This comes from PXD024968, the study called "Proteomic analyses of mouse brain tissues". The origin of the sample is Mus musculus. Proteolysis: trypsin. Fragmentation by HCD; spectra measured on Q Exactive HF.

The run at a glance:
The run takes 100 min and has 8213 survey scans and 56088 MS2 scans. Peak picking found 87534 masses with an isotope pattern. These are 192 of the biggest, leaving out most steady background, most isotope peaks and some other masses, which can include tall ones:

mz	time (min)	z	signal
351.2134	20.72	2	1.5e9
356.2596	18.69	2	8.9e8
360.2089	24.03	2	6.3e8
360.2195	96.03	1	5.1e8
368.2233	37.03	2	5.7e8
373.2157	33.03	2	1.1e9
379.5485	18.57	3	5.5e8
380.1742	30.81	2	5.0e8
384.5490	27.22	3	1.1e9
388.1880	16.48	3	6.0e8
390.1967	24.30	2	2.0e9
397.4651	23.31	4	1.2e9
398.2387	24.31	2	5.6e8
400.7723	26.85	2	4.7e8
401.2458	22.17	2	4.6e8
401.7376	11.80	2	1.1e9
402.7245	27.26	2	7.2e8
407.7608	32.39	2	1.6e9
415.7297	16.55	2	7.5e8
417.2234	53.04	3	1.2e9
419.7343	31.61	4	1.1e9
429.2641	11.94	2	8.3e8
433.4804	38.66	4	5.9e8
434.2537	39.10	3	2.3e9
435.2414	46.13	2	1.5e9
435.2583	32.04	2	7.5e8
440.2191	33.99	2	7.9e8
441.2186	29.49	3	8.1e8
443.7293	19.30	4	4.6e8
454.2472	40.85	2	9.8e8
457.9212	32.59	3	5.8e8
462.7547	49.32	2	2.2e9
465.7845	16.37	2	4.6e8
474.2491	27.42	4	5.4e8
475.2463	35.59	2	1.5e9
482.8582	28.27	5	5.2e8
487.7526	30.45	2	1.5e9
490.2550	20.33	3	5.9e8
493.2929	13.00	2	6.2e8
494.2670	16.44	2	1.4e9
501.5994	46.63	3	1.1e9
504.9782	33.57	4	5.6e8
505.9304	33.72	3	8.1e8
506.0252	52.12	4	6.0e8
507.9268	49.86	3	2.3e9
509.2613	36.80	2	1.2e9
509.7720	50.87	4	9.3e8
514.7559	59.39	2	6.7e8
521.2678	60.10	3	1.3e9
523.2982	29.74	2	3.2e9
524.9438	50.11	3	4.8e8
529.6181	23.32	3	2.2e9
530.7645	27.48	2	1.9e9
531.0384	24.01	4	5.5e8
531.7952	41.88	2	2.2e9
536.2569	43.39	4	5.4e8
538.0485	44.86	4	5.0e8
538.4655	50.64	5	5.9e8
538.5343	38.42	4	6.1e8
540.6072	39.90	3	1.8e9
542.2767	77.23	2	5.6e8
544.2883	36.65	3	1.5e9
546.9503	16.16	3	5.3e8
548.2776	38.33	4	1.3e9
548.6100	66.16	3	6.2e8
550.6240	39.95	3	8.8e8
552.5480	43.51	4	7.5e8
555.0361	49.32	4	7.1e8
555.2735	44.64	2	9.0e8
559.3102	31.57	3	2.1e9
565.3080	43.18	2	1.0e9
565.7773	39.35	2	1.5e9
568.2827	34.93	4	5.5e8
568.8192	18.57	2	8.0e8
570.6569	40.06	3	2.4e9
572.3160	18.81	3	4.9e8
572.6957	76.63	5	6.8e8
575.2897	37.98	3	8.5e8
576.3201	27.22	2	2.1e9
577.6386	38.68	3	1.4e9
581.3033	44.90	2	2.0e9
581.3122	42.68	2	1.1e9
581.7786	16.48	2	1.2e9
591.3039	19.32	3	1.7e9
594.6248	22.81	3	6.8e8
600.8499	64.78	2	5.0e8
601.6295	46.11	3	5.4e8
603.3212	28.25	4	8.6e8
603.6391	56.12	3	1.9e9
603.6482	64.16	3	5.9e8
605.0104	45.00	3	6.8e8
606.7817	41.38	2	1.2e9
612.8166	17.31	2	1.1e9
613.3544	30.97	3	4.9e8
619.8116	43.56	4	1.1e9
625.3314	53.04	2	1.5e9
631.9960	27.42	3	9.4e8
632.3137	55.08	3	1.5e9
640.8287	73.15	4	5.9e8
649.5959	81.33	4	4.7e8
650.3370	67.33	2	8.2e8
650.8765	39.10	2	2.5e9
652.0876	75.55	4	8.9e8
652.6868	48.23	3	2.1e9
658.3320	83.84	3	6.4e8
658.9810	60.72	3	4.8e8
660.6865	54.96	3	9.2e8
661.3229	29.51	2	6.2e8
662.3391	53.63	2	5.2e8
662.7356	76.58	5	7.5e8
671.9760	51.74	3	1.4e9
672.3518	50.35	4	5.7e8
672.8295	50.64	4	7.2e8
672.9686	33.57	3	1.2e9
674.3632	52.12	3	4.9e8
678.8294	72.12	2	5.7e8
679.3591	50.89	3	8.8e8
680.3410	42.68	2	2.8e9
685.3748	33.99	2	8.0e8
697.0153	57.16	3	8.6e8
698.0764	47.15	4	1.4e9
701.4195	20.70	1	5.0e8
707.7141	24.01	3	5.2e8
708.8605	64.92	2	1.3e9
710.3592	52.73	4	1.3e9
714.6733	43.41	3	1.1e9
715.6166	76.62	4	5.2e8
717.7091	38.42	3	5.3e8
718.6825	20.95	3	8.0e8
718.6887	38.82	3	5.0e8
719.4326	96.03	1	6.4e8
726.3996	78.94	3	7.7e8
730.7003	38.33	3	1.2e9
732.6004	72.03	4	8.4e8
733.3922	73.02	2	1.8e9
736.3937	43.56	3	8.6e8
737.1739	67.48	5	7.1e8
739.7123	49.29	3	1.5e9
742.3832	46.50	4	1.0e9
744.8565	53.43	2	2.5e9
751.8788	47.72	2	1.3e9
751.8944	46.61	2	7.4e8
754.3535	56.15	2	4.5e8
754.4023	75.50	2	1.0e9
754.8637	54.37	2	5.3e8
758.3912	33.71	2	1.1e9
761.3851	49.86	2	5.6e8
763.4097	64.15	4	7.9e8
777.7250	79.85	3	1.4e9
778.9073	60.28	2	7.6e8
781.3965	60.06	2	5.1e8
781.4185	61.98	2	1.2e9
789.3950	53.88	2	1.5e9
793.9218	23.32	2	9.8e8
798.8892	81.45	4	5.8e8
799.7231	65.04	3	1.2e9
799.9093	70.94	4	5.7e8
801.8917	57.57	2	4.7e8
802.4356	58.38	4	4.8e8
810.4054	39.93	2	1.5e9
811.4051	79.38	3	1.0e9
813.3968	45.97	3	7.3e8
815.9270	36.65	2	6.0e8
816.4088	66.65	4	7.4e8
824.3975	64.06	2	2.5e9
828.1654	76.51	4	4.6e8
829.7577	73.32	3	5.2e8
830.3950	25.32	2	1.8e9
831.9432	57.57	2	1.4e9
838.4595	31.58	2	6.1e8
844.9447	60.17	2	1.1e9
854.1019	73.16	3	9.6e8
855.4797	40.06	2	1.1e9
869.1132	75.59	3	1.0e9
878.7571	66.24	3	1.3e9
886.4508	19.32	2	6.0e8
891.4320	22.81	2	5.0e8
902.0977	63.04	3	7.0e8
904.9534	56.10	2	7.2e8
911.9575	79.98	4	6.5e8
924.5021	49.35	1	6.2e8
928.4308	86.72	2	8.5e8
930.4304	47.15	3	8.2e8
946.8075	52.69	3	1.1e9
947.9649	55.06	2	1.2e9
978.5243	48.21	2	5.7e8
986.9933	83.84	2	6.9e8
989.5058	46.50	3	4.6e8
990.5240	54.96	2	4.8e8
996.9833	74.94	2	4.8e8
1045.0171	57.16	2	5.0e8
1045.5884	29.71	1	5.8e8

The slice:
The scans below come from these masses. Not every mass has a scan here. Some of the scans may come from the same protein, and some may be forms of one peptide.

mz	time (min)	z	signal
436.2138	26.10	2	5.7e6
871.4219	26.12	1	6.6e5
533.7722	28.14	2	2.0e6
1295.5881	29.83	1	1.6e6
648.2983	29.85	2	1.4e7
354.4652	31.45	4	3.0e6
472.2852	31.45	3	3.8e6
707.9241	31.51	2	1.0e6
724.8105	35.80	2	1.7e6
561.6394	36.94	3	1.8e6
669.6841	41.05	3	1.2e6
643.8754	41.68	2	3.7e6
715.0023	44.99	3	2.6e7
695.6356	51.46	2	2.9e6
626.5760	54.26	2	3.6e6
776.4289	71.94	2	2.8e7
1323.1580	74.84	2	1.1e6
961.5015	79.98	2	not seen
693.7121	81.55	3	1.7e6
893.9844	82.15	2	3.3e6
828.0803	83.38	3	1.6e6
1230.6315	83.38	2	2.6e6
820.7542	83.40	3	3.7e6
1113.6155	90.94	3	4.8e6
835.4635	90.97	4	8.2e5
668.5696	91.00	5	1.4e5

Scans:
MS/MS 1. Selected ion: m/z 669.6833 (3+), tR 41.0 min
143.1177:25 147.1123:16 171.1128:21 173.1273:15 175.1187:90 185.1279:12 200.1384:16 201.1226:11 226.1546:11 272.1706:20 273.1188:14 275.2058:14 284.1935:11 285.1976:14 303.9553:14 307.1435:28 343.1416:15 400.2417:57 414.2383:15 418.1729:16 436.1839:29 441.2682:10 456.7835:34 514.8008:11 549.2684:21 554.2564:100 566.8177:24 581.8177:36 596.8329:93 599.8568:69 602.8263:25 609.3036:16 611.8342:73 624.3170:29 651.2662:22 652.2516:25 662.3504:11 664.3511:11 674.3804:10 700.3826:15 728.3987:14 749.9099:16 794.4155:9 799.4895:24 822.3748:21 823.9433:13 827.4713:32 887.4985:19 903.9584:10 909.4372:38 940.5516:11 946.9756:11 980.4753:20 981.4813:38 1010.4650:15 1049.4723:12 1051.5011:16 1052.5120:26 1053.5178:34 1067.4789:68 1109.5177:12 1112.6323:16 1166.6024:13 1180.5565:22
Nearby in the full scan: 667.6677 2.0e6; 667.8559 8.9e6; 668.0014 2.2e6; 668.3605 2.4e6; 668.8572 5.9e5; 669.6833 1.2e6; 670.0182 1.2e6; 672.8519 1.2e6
Sequences that fit:
- RLKDTGGVLGTSC[Carbamidomethyl]ILEC[Carbamidomethyl]K	0.99
Source protein: Titin (Ttn, A2ASS6)
Fragment annotation:
| m/z | ion |
|---|---|
| 1067.48 | y9 |
| 827.47 | b8 |
| 436.18 | y3 |
| 307.14 | y2 |
| 1180.56 | y10 |
| 549.27 | y4 |
| 822.37 | y6 |
| 147.11 | y1 |
| 418.17 | y3-H2O |
| 1010.47 | y8 |
| 414.24 | b8++ |
| 728.40 | b7 |
| 1049.47 | y9-H2O |
| 662.35 | y5 |
| 940.55 | b9 |

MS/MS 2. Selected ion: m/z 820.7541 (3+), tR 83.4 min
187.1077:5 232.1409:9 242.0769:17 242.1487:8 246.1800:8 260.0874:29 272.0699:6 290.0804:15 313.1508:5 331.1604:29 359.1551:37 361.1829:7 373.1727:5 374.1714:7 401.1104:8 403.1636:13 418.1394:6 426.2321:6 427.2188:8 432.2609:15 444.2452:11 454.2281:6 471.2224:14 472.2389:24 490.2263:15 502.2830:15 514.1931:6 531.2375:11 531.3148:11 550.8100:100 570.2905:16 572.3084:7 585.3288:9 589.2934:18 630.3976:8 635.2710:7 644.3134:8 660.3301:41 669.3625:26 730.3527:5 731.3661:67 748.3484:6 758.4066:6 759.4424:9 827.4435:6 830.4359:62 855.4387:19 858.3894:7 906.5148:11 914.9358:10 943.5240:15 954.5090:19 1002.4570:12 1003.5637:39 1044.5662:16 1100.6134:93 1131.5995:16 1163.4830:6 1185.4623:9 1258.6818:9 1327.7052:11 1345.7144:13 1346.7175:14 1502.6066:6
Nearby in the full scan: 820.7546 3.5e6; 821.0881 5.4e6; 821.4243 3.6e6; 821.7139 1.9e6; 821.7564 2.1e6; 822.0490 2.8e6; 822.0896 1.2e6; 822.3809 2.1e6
Sequences that fit:
- GSDVILQC[Carbamidomethyl]EISGTPPFEVVWVK	0.99
Source protein: Titin (Ttn, A2ASS6)
Fragment annotation:
| m/z | ion |
|---|---|
| 550.81 | y9++ |
| 1100.61 | y9 |
| 1003.56 | y8 |
| 359.16 | b4 |
| 331.16 | a4 |
| 260.09 | b3 |
| 669.36 | int PPFEVV |
| 472.24 | b5 |
| 242.08 | b3-H2O |
| 570.29 | int PPFEV |
| 290.08 | int C[Carbamidomethyl]E |
| 432.26 | y3 |
| 502.28 | y8++ |
| 1346.72 | y12 isotope |
| 471.22 | int PPFE |
| 403.16 | int C[Carbamidomethyl]EI |
| 1345.71 | y12 |
| 1002.46 | b9 |
| 1327.71 | y12-H2O |
| 444.25 | a5 |
| 906.51 | y7 |
| 585.33 | b6 |
| 1258.68 | y11 |
| 759.44 | y6 |
| 242.15 | int LQ |
| 246.18 | y2 |
| 630.40 | y5 |
| 374.17 | int PFE |
| 572.31 | int PFEVV |
| 272.07 | int C[Carbamidomethyl]E-H2O |
| 454.23 | b5-H2O |
| 418.14 | int QC[Carbamidomethyl]E |

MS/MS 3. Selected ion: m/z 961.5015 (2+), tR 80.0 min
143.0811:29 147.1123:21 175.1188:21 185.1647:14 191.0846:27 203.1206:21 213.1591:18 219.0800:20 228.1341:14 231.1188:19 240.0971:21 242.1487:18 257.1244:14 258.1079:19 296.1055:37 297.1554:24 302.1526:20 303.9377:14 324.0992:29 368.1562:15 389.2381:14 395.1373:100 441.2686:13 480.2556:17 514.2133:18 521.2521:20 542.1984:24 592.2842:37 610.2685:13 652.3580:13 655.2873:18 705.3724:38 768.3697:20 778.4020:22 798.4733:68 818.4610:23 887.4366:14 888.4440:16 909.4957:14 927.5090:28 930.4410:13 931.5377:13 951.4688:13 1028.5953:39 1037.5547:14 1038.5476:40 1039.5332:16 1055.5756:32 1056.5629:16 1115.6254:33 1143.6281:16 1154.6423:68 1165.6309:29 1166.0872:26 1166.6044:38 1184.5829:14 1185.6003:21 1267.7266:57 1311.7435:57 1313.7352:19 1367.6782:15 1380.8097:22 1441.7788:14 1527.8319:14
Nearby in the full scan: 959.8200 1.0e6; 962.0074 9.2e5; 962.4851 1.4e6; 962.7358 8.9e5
Sequences that fit:
- C[Carbamidomethyl]YAFLLVQEPAQIIEK	0.90
Source protein: Titin (Ttn, A2ASS6)
Fragment annotation:
| m/z | ion |
|---|---|
| 395.14 | b3 |
| 1154.64 | y10 |
| 798.47 | y7 |
| 1267.73 | y11 |
| 1038.55 | y9-NH3 |
| 296.11 | a2 |
| 1055.58 | y9 |
| 324.10 | b2 |
| 927.51 | y8 |
| 297.16 | int PAQ |
| 542.20 | b4 |
| 1380.81 | y12 |
| 147.11 | y1 |
| 768.37 | b6 |
| 514.21 | a4 |
| 655.29 | b5 |
| 909.50 | y8-H2O |
| 1037.55 | y9-H2O |
| 389.24 | y3 |

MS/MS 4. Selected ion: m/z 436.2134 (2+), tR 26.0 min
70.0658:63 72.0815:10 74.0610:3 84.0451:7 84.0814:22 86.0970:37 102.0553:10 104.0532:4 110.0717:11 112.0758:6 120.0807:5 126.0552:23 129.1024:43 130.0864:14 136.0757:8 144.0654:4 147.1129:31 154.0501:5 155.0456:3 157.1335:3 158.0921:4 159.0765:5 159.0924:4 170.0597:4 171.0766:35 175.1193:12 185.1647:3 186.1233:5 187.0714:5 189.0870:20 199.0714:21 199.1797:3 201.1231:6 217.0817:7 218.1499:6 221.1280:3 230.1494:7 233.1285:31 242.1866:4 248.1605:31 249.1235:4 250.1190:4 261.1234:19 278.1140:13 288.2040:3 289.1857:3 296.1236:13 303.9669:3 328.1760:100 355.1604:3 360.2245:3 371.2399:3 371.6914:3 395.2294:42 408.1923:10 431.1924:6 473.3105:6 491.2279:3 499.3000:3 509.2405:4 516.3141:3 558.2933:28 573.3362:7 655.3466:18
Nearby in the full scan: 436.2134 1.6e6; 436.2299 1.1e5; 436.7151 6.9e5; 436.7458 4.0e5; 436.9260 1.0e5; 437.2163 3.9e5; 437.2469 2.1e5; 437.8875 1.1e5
Sequences that fit:
- ESPYFTK	0.99
Source protein: Titin (Ttn, A2ASS6)
Fragment annotation:
| m/z | ion |
|---|---|
| 328.18 | y5++ |
| 70.07 | P immonium |
| 129.10 | y1-H2O |
| 395.23 | y3 |
| 248.16 | y2 |
| 147.11 | y1 |
| 233.13 | int PY-CO |
| 558.29 | y4 |
| 84.08 | K-NH3 immonium |
| 199.07 | b2-H2O |
| 189.09 | a2 |
| 261.12 | int PY |
| 655.35 | y5 |
| 130.09 | y1-NH3 |
| 296.12 | b3-H2O |
| 408.19 | int PYF |
| 102.06 | a1 |
| 136.08 | Y immonium |
| 84.05 | E-H2O immonium |
| 217.08 | b2 |
| 230.15 | y2-H2O |
| 120.08 | F immonium |
| 509.24 | int PYFT |
| 249.12 | int FT |
| 221.13 | int FT-CO |
| 74.06 | T immonium |
| 371.69 | y6++ |

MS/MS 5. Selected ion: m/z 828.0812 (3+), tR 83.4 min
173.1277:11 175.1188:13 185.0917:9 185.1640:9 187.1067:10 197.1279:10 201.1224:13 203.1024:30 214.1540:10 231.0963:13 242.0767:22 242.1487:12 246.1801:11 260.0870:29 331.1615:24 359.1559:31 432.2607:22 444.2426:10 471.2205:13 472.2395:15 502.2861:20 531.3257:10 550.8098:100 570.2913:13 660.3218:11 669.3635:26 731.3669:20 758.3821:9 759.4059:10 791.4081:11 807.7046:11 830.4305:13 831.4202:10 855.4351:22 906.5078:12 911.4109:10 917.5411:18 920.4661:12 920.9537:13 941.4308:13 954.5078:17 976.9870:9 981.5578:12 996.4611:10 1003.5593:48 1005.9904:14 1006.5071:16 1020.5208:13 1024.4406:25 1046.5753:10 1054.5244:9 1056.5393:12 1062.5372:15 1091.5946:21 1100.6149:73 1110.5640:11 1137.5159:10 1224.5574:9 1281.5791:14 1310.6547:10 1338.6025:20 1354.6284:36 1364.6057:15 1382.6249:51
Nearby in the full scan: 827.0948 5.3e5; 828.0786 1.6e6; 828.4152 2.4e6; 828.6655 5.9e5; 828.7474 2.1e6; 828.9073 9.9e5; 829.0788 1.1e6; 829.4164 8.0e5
Against scan 2, the neutral mass is about 21.98 Da heavier. Shared peaks include that scan's b5, y2, y3, y7, y8, y8++, y9 and y9++. Shifted by that mass: that scan's b9 to 1024.44.
Sequences that fit:
- GSDVILQC[Carbamidomethyl]EISGTPPFEVVWVK and a sodium ion in place of a proton (+21.982 Da), position not fixed by the fragments	0.90
Source protein: Titin (Ttn, A2ASS6)
Fragment annotation:
| m/z | ion |
|---|---|
| 550.81 | y9++ |
| 1100.61 | y9 |
| 1382.62 | b13 |
| 1003.56 | y8 |
| 1354.63 | a13 |
| 359.16 | b4 |
| 260.09 | b3 |
| 669.36 | int PPFEVV |
| 1024.44 | b9 |
| 331.16 | a4 |
| 432.26 | y3 |
| 242.08 | b3-H2O |
| 502.29 | y8++ |
| 1364.61 | b13-H2O |
| 472.24 | b5 |
| 1062.54 | y18++ |
| 1281.58 | b12 |
| 1005.99 | y17++ |
| 471.22 | int PPFE |
| 570.29 | int PPFEV |
| 201.12 | int IS |
| 242.15 | int LQ |
| 906.51 | y7 |
| 246.18 | y2 |
| 173.13 | int IS-CO |
| 1137.52 | b10 |
| 444.24 | a5 |
| 214.15 | int LQ-CO |
| 531.33 | y4 |
| 758.38 | int PFEVVW |
| 1224.56 | b11 |

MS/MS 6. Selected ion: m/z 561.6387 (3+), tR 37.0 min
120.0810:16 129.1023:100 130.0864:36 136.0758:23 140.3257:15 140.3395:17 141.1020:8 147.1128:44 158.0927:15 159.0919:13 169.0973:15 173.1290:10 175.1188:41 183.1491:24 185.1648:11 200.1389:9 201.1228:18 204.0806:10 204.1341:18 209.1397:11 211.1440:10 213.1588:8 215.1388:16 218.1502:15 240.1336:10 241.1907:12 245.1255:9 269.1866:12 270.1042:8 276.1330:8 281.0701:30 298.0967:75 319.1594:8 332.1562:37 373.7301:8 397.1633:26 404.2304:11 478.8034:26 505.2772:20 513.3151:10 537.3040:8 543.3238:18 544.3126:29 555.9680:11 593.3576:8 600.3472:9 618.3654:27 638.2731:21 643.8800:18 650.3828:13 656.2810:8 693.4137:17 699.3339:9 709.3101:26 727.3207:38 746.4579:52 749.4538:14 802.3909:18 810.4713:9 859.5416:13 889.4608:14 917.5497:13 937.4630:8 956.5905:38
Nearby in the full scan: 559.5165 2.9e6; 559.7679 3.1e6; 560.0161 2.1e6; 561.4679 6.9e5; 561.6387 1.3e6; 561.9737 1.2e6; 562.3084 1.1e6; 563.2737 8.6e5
Sequences that fit:
- C[Carbamidomethyl]HVTGTAPIKITWAK	0.99
Source protein: Titin (Ttn, A2ASS6)
Fragment annotation:
| m/z | ion |
|---|---|
| 129.10 | y1-H2O |
| 298.10 | b2 |
| 746.46 | y6 |
| 147.11 | y1 |
| 727.32 | b7 |
| 956.59 | y8 |
| 130.09 | y1-NH3 |
| 618.37 | y5 |
| 709.31 | b7-H2O |
| 478.80 | y8++ |
| 397.16 | b3 |
| 183.15 | int PI-CO |
| 638.27 | b6-H2O |
| 505.28 | y4 |
| 643.88 | y12++ |
| 201.12 | y2-NH3 |
| 693.41 | y13++ |
| 215.14 | int IT |
| 218.15 | y2 |
| 169.10 | int AP |
| 159.09 | W immonium |
| 859.54 | y7 |
| 555.97 | p-NH3+++ |
| 404.23 | y3 |
| 211.14 | int PI |
| 200.14 | y2-H2O |
| 600.35 | y5-H2O |
| 141.10 | int AP-CO |
| 656.28 | b6 |
| 593.36 | y11++ |
| 270.10 | a2 |
| 937.46 | b9 |
| 373.73 | y6++ |

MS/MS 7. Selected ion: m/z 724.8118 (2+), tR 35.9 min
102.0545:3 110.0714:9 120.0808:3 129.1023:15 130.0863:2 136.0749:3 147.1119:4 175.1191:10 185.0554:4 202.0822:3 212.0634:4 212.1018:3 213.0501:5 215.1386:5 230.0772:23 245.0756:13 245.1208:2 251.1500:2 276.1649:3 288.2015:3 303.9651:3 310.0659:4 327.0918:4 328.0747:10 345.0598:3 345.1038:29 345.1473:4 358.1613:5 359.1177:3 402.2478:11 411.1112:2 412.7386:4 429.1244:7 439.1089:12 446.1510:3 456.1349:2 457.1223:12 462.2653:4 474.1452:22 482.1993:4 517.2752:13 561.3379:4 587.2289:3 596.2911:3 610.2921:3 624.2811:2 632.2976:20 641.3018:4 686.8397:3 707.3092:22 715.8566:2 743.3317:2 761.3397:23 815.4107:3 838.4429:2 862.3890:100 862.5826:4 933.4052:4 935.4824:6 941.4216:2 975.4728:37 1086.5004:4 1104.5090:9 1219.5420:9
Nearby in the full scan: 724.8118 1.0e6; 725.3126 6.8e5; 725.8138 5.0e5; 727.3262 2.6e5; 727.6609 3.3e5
Sequences that fit:
- DNDEITEDDNIR	0.99
Source protein: Titin (Ttn, A2ASS6)
Fragment annotation:
| m/z | ion |
|---|---|
| 862.39 | y7 |
| 975.47 | y8 |
| 345.10 | b3 |
| 230.08 | b2 |
| 761.34 | y6 |
| 474.15 | b4 |
| 632.30 | y5 |
| 245.08 | int DE |
| 517.28 | y4 |
| 457.12 | b4-NH3 |
| 402.25 | y3 |
| 175.12 | y1 |
| 328.07 | b3-NH3 |
| 1104.51 | y9 |
| 1219.54 | y10 |
| 215.14 | int IT |
| 358.16 | int DEI |
| 213.05 | b2-NH3 |
| 327.09 | b3-H2O |
| 1086.50 | y9-H2O |
| 212.06 | b2-H2O |
| 202.08 | a2 |
| 446.15 | a4 |
| 288.20 | y2 |
| 102.05 | E immonium |
| 587.23 | b5 |
| 359.12 | int NDE |
| 456.13 | b4-H2O |
| 743.33 | y6-H2O |

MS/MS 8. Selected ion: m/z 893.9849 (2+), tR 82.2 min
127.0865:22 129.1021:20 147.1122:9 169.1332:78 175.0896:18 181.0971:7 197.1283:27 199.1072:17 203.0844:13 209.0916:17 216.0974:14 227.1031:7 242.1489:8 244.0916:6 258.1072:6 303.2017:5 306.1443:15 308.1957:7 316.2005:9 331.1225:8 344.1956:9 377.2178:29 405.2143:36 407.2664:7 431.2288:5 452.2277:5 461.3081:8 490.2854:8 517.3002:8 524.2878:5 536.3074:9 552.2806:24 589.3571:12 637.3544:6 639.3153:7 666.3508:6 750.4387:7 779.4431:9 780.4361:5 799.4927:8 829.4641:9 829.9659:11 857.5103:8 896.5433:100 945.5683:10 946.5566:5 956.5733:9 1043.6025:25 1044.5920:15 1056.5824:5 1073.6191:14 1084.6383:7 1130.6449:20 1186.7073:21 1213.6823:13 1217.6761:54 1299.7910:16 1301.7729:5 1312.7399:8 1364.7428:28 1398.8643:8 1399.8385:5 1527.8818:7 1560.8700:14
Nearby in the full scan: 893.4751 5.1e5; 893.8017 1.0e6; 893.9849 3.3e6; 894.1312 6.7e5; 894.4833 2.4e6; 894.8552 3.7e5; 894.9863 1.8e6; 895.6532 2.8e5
Sequences that fit:
- EPPVFSSFPPIVETLK	0.99
Source protein: Titin (Ttn, A2ASS6)
Fragment annotation:
| m/z | ion |
|---|---|
| 896.54 | y8 |
| 169.13 | int PV-CO |
| 1217.68 | y11 |
| 405.21 | b4-H2O |
| 1364.74 | y12 |
| 197.13 | int PV |
| 1043.60 | y9 |
| 552.28 | b5-H2O |
| 129.10 | y1-H2O |
| 1130.64 | y10 |
| 199.11 | a2 |
| 209.09 | b2-H2O |
| 306.14 | b3-H2O |
| 1560.87 | y14 |
| 589.36 | y5 |
| 829.97 | y15++ isotope |
| 536.31 | int PPIVE |
| 147.11 | y1 |
| 829.46 | y15++ |
| 344.20 | int PVF |
| 490.29 | y4 |
| 799.49 | y7 |
| 227.10 | b2 |
| 639.32 | b6-H2O |
| 308.20 | int PPI |
| 407.27 | int PPIV |
| 637.35 | int PPIVET |
| 431.23 | int PVFS |

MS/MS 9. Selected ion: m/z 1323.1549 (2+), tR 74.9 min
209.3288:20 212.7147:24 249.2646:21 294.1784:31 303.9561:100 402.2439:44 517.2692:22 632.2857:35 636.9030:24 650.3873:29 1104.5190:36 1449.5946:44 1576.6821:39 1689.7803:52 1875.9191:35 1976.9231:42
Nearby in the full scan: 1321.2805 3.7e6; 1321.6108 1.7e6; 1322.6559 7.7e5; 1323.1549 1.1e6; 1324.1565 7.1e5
Sequences that fit:
- GSLPITVTWLKDNDEITEDDNIR selected as M+1	0.90
Source protein: Titin (Ttn, A2ASS6)
Fragment annotation:
| m/z | ion |
|---|---|
| 1689.78 | y14 |
| 402.24 | y3 |
| 1976.92 | y16 |
| 1576.68 | y13 |
| 1104.52 | y9 |
| 632.29 | y5 |
| 650.39 | b7-H2O |
| 517.27 | y4 |

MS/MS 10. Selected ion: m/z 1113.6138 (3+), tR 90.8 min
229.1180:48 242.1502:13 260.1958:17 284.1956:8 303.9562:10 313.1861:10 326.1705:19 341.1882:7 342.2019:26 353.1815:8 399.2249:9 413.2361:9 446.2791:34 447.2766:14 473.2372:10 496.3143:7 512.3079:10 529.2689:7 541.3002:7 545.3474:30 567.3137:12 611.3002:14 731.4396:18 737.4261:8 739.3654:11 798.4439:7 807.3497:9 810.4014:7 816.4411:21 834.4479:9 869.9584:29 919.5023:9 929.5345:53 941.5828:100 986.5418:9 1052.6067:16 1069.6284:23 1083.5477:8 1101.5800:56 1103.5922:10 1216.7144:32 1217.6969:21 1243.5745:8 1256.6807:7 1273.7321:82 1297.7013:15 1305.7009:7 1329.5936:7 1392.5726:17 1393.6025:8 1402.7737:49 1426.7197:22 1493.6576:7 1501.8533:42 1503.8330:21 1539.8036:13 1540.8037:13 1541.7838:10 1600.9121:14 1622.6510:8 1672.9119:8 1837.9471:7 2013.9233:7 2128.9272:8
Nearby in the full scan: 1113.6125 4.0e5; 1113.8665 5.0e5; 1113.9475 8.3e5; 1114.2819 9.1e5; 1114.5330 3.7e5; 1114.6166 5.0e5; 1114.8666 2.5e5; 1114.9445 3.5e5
Sequences that fit:
- KLSDASTLIGDPVELQAVVEGFQPISVVWLK	0.99
Source protein: Titin (Ttn, A2ASS6)
Fragment annotation:
| m/z | ion |
|---|---|
| 941.58 | y8 |
| 1273.73 | y11 |
| 1101.58 | b11 |
| 929.53 | b9 |
| 1402.77 | y12 |
| 229.12 | int VE |
| 1501.85 | y13 |
| 446.28 | y3 |
| 1216.71 | y10 |
| 545.35 | y4 |
| 869.96 | b17++ |
| 342.20 | int VEL |
| 1069.63 | y9 |
| 1426.72 | b14 |
| 816.44 | b8 |
| 326.17 | int PVE |
| 731.44 | y6 |
| 260.20 | y2 |
| 1052.61 | y9-NH3 |
| 1297.70 | b13 |
| 1600.91 | y14 |
| 1540.80 | y29-NH3++ |
| 1539.80 | b15 |
| 242.15 | int LQ |
| 567.31 | int PVELQ |
| 313.19 | int LQA |
| 399.22 | int LIGD |
| 986.54 | b10 |
| 919.50 | b18++ |
| 834.45 | b16++ |
| 284.20 | int LIG |
| 1083.55 | b11-H2O |
| 1256.68 | y11-NH3 |
| 798.44 | b8-H2O |
| 496.31 | int PISVV |

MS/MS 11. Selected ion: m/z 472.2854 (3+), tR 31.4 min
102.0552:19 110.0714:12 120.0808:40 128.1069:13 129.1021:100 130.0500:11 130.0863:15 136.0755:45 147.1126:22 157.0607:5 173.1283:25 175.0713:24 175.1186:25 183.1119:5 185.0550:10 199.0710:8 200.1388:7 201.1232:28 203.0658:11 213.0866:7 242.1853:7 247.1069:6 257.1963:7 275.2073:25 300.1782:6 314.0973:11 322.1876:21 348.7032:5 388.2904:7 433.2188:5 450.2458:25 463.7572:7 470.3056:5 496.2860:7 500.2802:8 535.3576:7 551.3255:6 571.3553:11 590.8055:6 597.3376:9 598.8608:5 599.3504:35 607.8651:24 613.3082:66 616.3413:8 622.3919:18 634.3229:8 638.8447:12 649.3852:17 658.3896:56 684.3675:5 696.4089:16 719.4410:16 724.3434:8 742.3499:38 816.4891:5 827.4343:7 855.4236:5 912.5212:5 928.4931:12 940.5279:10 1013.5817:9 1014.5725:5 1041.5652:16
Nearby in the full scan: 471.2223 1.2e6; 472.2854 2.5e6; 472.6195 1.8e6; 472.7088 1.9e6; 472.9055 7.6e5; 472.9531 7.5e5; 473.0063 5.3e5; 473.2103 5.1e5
Sequences that fit:
- VTLREPPSFIKK	0.99
Source protein: Titin (Ttn, A2ASS6)
Fragment annotation:
| m/z | ion |
|---|---|
| 129.10 | y1-H2O |
| 658.39 | y11++ |
| 120.08 | F immonium |
| 599.35 | b5 |
| 201.12 | b2 |
| 173.13 | a2 |
| 275.21 | y2 |
| 607.87 | y10++ |
| 147.11 | y1 |
| 102.06 | E immonium |
| 622.39 | y5 |
| 649.39 | y11-H2O++ |
| 719.44 | y6 |
| 696.41 | b6 |
| 130.09 | y1-NH3 |
| 571.36 | a5 |
| 500.28 | int TLRE |
| 496.29 | int LREP |
| 388.29 | y3 |
| 535.36 | y4 |
| 257.20 | y2-H2O |
| 551.33 | y9++ |
| 300.18 | b5++ |
| 598.86 | y10-H2O++ |
| 816.49 | y7 |
| 470.31 | b4 |
| 348.70 | b6++ |
| 183.11 | b2-H2O |

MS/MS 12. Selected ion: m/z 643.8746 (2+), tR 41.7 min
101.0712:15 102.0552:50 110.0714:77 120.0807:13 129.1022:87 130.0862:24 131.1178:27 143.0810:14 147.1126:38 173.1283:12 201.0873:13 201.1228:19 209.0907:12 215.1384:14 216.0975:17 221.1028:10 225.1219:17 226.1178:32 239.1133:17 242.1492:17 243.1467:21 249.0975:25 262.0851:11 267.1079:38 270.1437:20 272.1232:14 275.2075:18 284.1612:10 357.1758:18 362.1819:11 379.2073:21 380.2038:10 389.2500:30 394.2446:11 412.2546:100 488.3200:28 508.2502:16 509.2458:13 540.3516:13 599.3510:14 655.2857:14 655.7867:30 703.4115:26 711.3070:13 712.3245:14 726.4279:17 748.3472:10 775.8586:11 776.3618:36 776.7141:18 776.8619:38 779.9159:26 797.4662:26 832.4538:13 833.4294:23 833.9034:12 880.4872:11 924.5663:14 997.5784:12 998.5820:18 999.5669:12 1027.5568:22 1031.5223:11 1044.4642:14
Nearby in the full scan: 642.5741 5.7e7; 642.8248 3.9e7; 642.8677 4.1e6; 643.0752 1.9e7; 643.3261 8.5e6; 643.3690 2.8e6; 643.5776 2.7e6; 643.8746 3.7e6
Against scan 11, this peptide measures about 128.10 Da lighter. The peaks in common include that scan's b2, b5 and y1.
Sequences that fit:
- VTLREPPSFIK	0.90
Source protein: Titin (Ttn, A2ASS6)
Fragment annotation:
| m/z | ion |
|---|---|
| 129.10 | y1-H2O |
| 102.06 | E immonium |
| 147.11 | y1 |
| 130.09 | y1-NH3 |
| 1027.56 | b9 |
| 201.12 | b2 |
| 599.35 | b5 |
| 120.08 | F immonium |
| 173.13 | a2 |
| 999.57 | a9 |
| 880.49 | b8 |

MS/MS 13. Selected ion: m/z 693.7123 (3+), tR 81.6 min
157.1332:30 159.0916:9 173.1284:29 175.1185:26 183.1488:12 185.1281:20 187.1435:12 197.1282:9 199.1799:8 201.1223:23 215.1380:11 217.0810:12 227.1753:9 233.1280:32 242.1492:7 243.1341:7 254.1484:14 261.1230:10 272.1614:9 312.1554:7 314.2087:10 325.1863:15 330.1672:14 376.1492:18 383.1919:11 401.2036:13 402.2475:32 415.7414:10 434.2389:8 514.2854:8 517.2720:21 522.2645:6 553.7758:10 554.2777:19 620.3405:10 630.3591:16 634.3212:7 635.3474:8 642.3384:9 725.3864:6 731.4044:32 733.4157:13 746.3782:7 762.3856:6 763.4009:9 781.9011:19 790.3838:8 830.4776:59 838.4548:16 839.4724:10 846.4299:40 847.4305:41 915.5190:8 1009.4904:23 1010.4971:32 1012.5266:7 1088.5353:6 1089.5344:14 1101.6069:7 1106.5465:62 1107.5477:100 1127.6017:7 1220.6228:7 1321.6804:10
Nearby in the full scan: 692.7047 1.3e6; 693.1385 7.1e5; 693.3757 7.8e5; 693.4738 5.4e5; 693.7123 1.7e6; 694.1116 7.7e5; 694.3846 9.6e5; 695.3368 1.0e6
Sequences that fit:
- SIILEGTYTGTLPISVTWK	0.90
Source protein: Titin (Ttn, A2ASS6)
Fragment annotation:
| m/z | ion |
|---|---|
| 830.48 | y7 |
| 173.13 | a2 |
| 201.12 | b2 |
| 733.42 | y6 |
| 314.21 | b3 |
| 415.74 | y7++ |
| 620.34 | y5 |
| 159.09 | W immonium |
| 434.24 | y3 |
| 514.29 | y9-NH3++ |
| 725.39 | y13-NH3++ |

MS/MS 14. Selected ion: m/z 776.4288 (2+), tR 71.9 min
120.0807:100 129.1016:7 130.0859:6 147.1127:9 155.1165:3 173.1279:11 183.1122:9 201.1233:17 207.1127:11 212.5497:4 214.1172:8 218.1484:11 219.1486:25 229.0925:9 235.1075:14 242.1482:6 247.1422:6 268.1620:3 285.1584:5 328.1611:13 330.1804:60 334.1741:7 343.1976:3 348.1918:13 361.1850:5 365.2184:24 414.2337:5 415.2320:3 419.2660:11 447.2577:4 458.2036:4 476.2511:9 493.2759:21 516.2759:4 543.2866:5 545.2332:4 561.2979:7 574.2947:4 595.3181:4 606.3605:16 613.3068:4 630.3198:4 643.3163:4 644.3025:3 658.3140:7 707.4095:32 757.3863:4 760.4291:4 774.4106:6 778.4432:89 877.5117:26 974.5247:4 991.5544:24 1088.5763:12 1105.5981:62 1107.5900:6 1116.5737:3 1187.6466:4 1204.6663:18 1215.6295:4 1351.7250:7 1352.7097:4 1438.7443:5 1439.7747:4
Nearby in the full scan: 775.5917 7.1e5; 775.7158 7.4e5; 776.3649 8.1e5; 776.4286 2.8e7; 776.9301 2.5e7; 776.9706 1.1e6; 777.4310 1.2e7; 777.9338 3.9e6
Sequences that fit:
- ISFVNNVATLQFAK	0.99
Source protein: Titin (Ttn, A2ASS6)
Fragment annotation:
| m/z | ion |
|---|---|
| 120.08 | F immonium |
| 778.44 | y7 |
| 1105.60 | y10 |
| 330.18 | b3-H2O |
| 707.41 | y6 |
| 877.51 | y8 |
| 219.15 | int FV-CO |
| 365.22 | y3 |
| 991.55 | y9 |
| 493.28 | y4 |
| 1204.67 | y11 |
| 201.12 | b2 |
| 606.36 | y5 |
| 235.11 | int SF |
| 348.19 | b3 |
| 328.16 | int VNN |
| 1088.58 | y10-NH3 |
| 207.11 | int SF-CO |
| 173.13 | a2 |
| 419.27 | a4 |
| 218.15 | y2 |
| 476.25 | y4-NH3 |
| 229.09 | int NN |
| 147.11 | y1 |
| 183.11 | b2-H2O |
| 214.12 | int VN |
| 334.17 | int SFV |
| 1351.73 | y12 |
| 129.10 | y1-H2O |
| 561.30 | b5 |
| 658.31 | b6-NH3 |
| 247.14 | int FV |
| 242.15 | int LQ |
| 774.41 | b7 |
| 130.09 | y1-NH3 |
| 361.19 | int FVN |
| 543.29 | b5-H2O |
| 414.23 | int ATLQ |
| 974.52 | y9-NH3 |
| 447.26 | b4 |
| 757.39 | b7-NH3 |
| 760.43 | y7-H2O |
| 1187.65 | b11 |
| 343.20 | int TLQ |

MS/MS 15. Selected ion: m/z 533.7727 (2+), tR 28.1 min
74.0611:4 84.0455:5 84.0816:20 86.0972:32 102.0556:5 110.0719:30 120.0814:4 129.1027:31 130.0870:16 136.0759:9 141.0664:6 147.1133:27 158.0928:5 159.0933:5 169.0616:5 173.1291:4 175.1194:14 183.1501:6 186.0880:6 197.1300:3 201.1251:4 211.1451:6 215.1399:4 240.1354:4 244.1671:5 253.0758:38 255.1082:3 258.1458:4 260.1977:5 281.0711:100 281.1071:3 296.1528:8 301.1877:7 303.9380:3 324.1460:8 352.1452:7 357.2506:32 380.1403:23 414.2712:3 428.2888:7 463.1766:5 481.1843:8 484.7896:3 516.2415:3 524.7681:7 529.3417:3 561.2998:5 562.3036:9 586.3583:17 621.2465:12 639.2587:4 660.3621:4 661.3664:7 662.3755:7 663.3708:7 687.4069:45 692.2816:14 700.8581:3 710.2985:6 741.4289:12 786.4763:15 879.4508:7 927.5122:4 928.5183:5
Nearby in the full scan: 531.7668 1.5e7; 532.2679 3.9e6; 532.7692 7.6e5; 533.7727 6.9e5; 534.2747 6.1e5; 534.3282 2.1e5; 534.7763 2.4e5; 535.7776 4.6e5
Sequences that fit:
- C[Pyro-carbamidomethyl]HVTGTAPIK	0.75
- anything else	0.25
Source protein: Titin (Ttn, A2ASS6), if the peptide is right
Fragment annotation:
| m/z | ion |
|---|---|
| 281.07 | b2 |
| 687.41 | y7 |
| 253.08 | a2 |
| 357.25 | y3 |
| 86.10 | L/I immonium |
| 129.10 | y1-H2O |
| 110.07 | H immonium |
| 147.11 | y1 |
| 380.14 | b3 |
| 84.08 | K-NH3 immonium |
| 586.36 | y6 |
| 130.09 | y1-NH3 |
| 786.48 | y8 |
| 692.28 | b7-H2O |
| 621.25 | b6-H2O |
| 481.18 | b4 |
| 352.15 | a3 |
| 428.29 | y4 |
| 524.77 | p-H2O++ |
| 710.30 | b7 |
| 183.15 | int PI-CO |
| 211.15 | int PI |
| 463.18 | b4-H2O |
| 260.20 | y2 |
| 639.26 | b6 |
| 173.13 | int VT-CO |
| 258.15 | int VTG |
| 240.14 | int VTG-H2O |
| 201.13 | int VT |
| 74.06 | T immonium |
| 529.34 | y5 |

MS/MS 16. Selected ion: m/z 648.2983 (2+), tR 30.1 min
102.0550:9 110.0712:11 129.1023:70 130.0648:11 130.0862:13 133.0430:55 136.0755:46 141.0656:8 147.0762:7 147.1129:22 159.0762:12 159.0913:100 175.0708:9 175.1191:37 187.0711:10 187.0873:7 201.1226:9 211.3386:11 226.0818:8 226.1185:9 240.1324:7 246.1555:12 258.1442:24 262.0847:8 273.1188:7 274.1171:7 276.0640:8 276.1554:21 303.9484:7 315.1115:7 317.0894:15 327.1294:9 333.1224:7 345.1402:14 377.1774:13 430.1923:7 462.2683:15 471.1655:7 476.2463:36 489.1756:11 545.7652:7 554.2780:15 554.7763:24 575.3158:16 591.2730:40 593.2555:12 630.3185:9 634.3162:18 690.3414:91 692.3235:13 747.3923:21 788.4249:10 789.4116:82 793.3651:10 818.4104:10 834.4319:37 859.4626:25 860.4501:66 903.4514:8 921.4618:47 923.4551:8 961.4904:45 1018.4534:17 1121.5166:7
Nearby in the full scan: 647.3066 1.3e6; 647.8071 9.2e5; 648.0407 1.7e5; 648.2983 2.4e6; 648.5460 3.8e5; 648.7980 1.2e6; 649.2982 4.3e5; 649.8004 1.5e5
Sequences that fit:
- SSC[Carbamidomethyl]TAVVDVSDR	0.99
Source protein: Titin (Ttn, A2ASS6)
Fragment annotation:
| m/z | ion |
|---|---|
| 690.34 | y6 |
| 789.41 | y7 |
| 860.45 | y8 |
| 133.04 | C(cam) immonium |
| 961.49 | y9 |
| 591.27 | y5 |
| 175.12 | y1 |
| 476.25 | y4 |
| 317.09 | b3-H2O |
| 377.18 | y3 |
| 489.18 | b5-H2O |
| 175.07 | b2 |
| 147.08 | a2 |
| 333.12 | int C[Carbamidomethyl]TA |
| 273.12 | y2-NH3 |
| 1121.52 | y10 |
| 315.11 | int C[Carbamidomethyl]TA-H2O |

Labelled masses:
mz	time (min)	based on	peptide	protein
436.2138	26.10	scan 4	ESPYFTK	Ttn
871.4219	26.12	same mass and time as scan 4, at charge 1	ESPYFTK	Ttn
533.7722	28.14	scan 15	C[Pyro-carbamidomethyl]HVTGTAPIK (uncertain)	Ttn, if the peptide is right
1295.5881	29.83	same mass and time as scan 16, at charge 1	SSC[Carbamidomethyl]TAVVDVSDR	Ttn
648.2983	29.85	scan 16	SSC[Carbamidomethyl]TAVVDVSDR	Ttn
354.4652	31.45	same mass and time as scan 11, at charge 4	VTLREPPSFIKK	Ttn
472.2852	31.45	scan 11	VTLREPPSFIKK	Ttn
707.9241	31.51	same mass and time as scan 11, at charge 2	VTLREPPSFIKK	Ttn
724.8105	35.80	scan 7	DNDEITEDDNIR	Ttn
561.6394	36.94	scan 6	C[Carbamidomethyl]HVTGTAPIKITWAK	Ttn
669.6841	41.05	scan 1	RLKDTGGVLGTSC[Carbamidomethyl]ILEC[Carbamidomethyl]K	Ttn
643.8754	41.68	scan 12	VTLREPPSFIK	Ttn
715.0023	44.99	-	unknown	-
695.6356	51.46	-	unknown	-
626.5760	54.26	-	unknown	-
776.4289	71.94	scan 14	ISFVNNVATLQFAK	Ttn
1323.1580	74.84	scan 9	GSLPITVTWLKDNDEITEDDNIR selected as M+1	Ttn
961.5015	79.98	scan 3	C[Carbamidomethyl]YAFLLVQEPAQIIEK	Ttn
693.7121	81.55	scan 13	SIILEGTYTGTLPISVTWK	Ttn
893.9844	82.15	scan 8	EPPVFSSFPPIVETLK	Ttn
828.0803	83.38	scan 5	GSDVILQC[Carbamidomethyl]EISGTPPFEVVWVK + a sodium ion in place of a proton (+21.982 Da) (site open)	Ttn
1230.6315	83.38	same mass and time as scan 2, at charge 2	GSDVILQC[Carbamidomethyl]EISGTPPFEVVWVK	Ttn
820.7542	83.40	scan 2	GSDVILQC[Carbamidomethyl]EISGTPPFEVVWVK	Ttn
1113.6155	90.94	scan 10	KLSDASTLIGDPVELQAVVEGFQPISVVWLK	Ttn
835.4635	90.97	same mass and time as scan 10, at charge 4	KLSDASTLIGDPVELQAVVEGFQPISVVWLK	Ttn
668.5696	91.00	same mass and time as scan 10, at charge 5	KLSDASTLIGDPVELQAVVEGFQPISVVWLK	Ttn

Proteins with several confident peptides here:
- Scans 1, 2, 3, 4, 5, 6, 7, 8, 9, 10, 11, 12, 13, 14 and 16: 14 peptides of Titin (Ttn, A2ASS6). These scans cover residues 5279-5285, 5368-5379, 5399-5421, 6019-6034, 6403-6418, 6547-6560, 6673-6684, 6693-6710, 6890-6908, 7360-7381, 7444-7474 and 8121-8135 of its 35213 residues. Scan 15 may belong here too.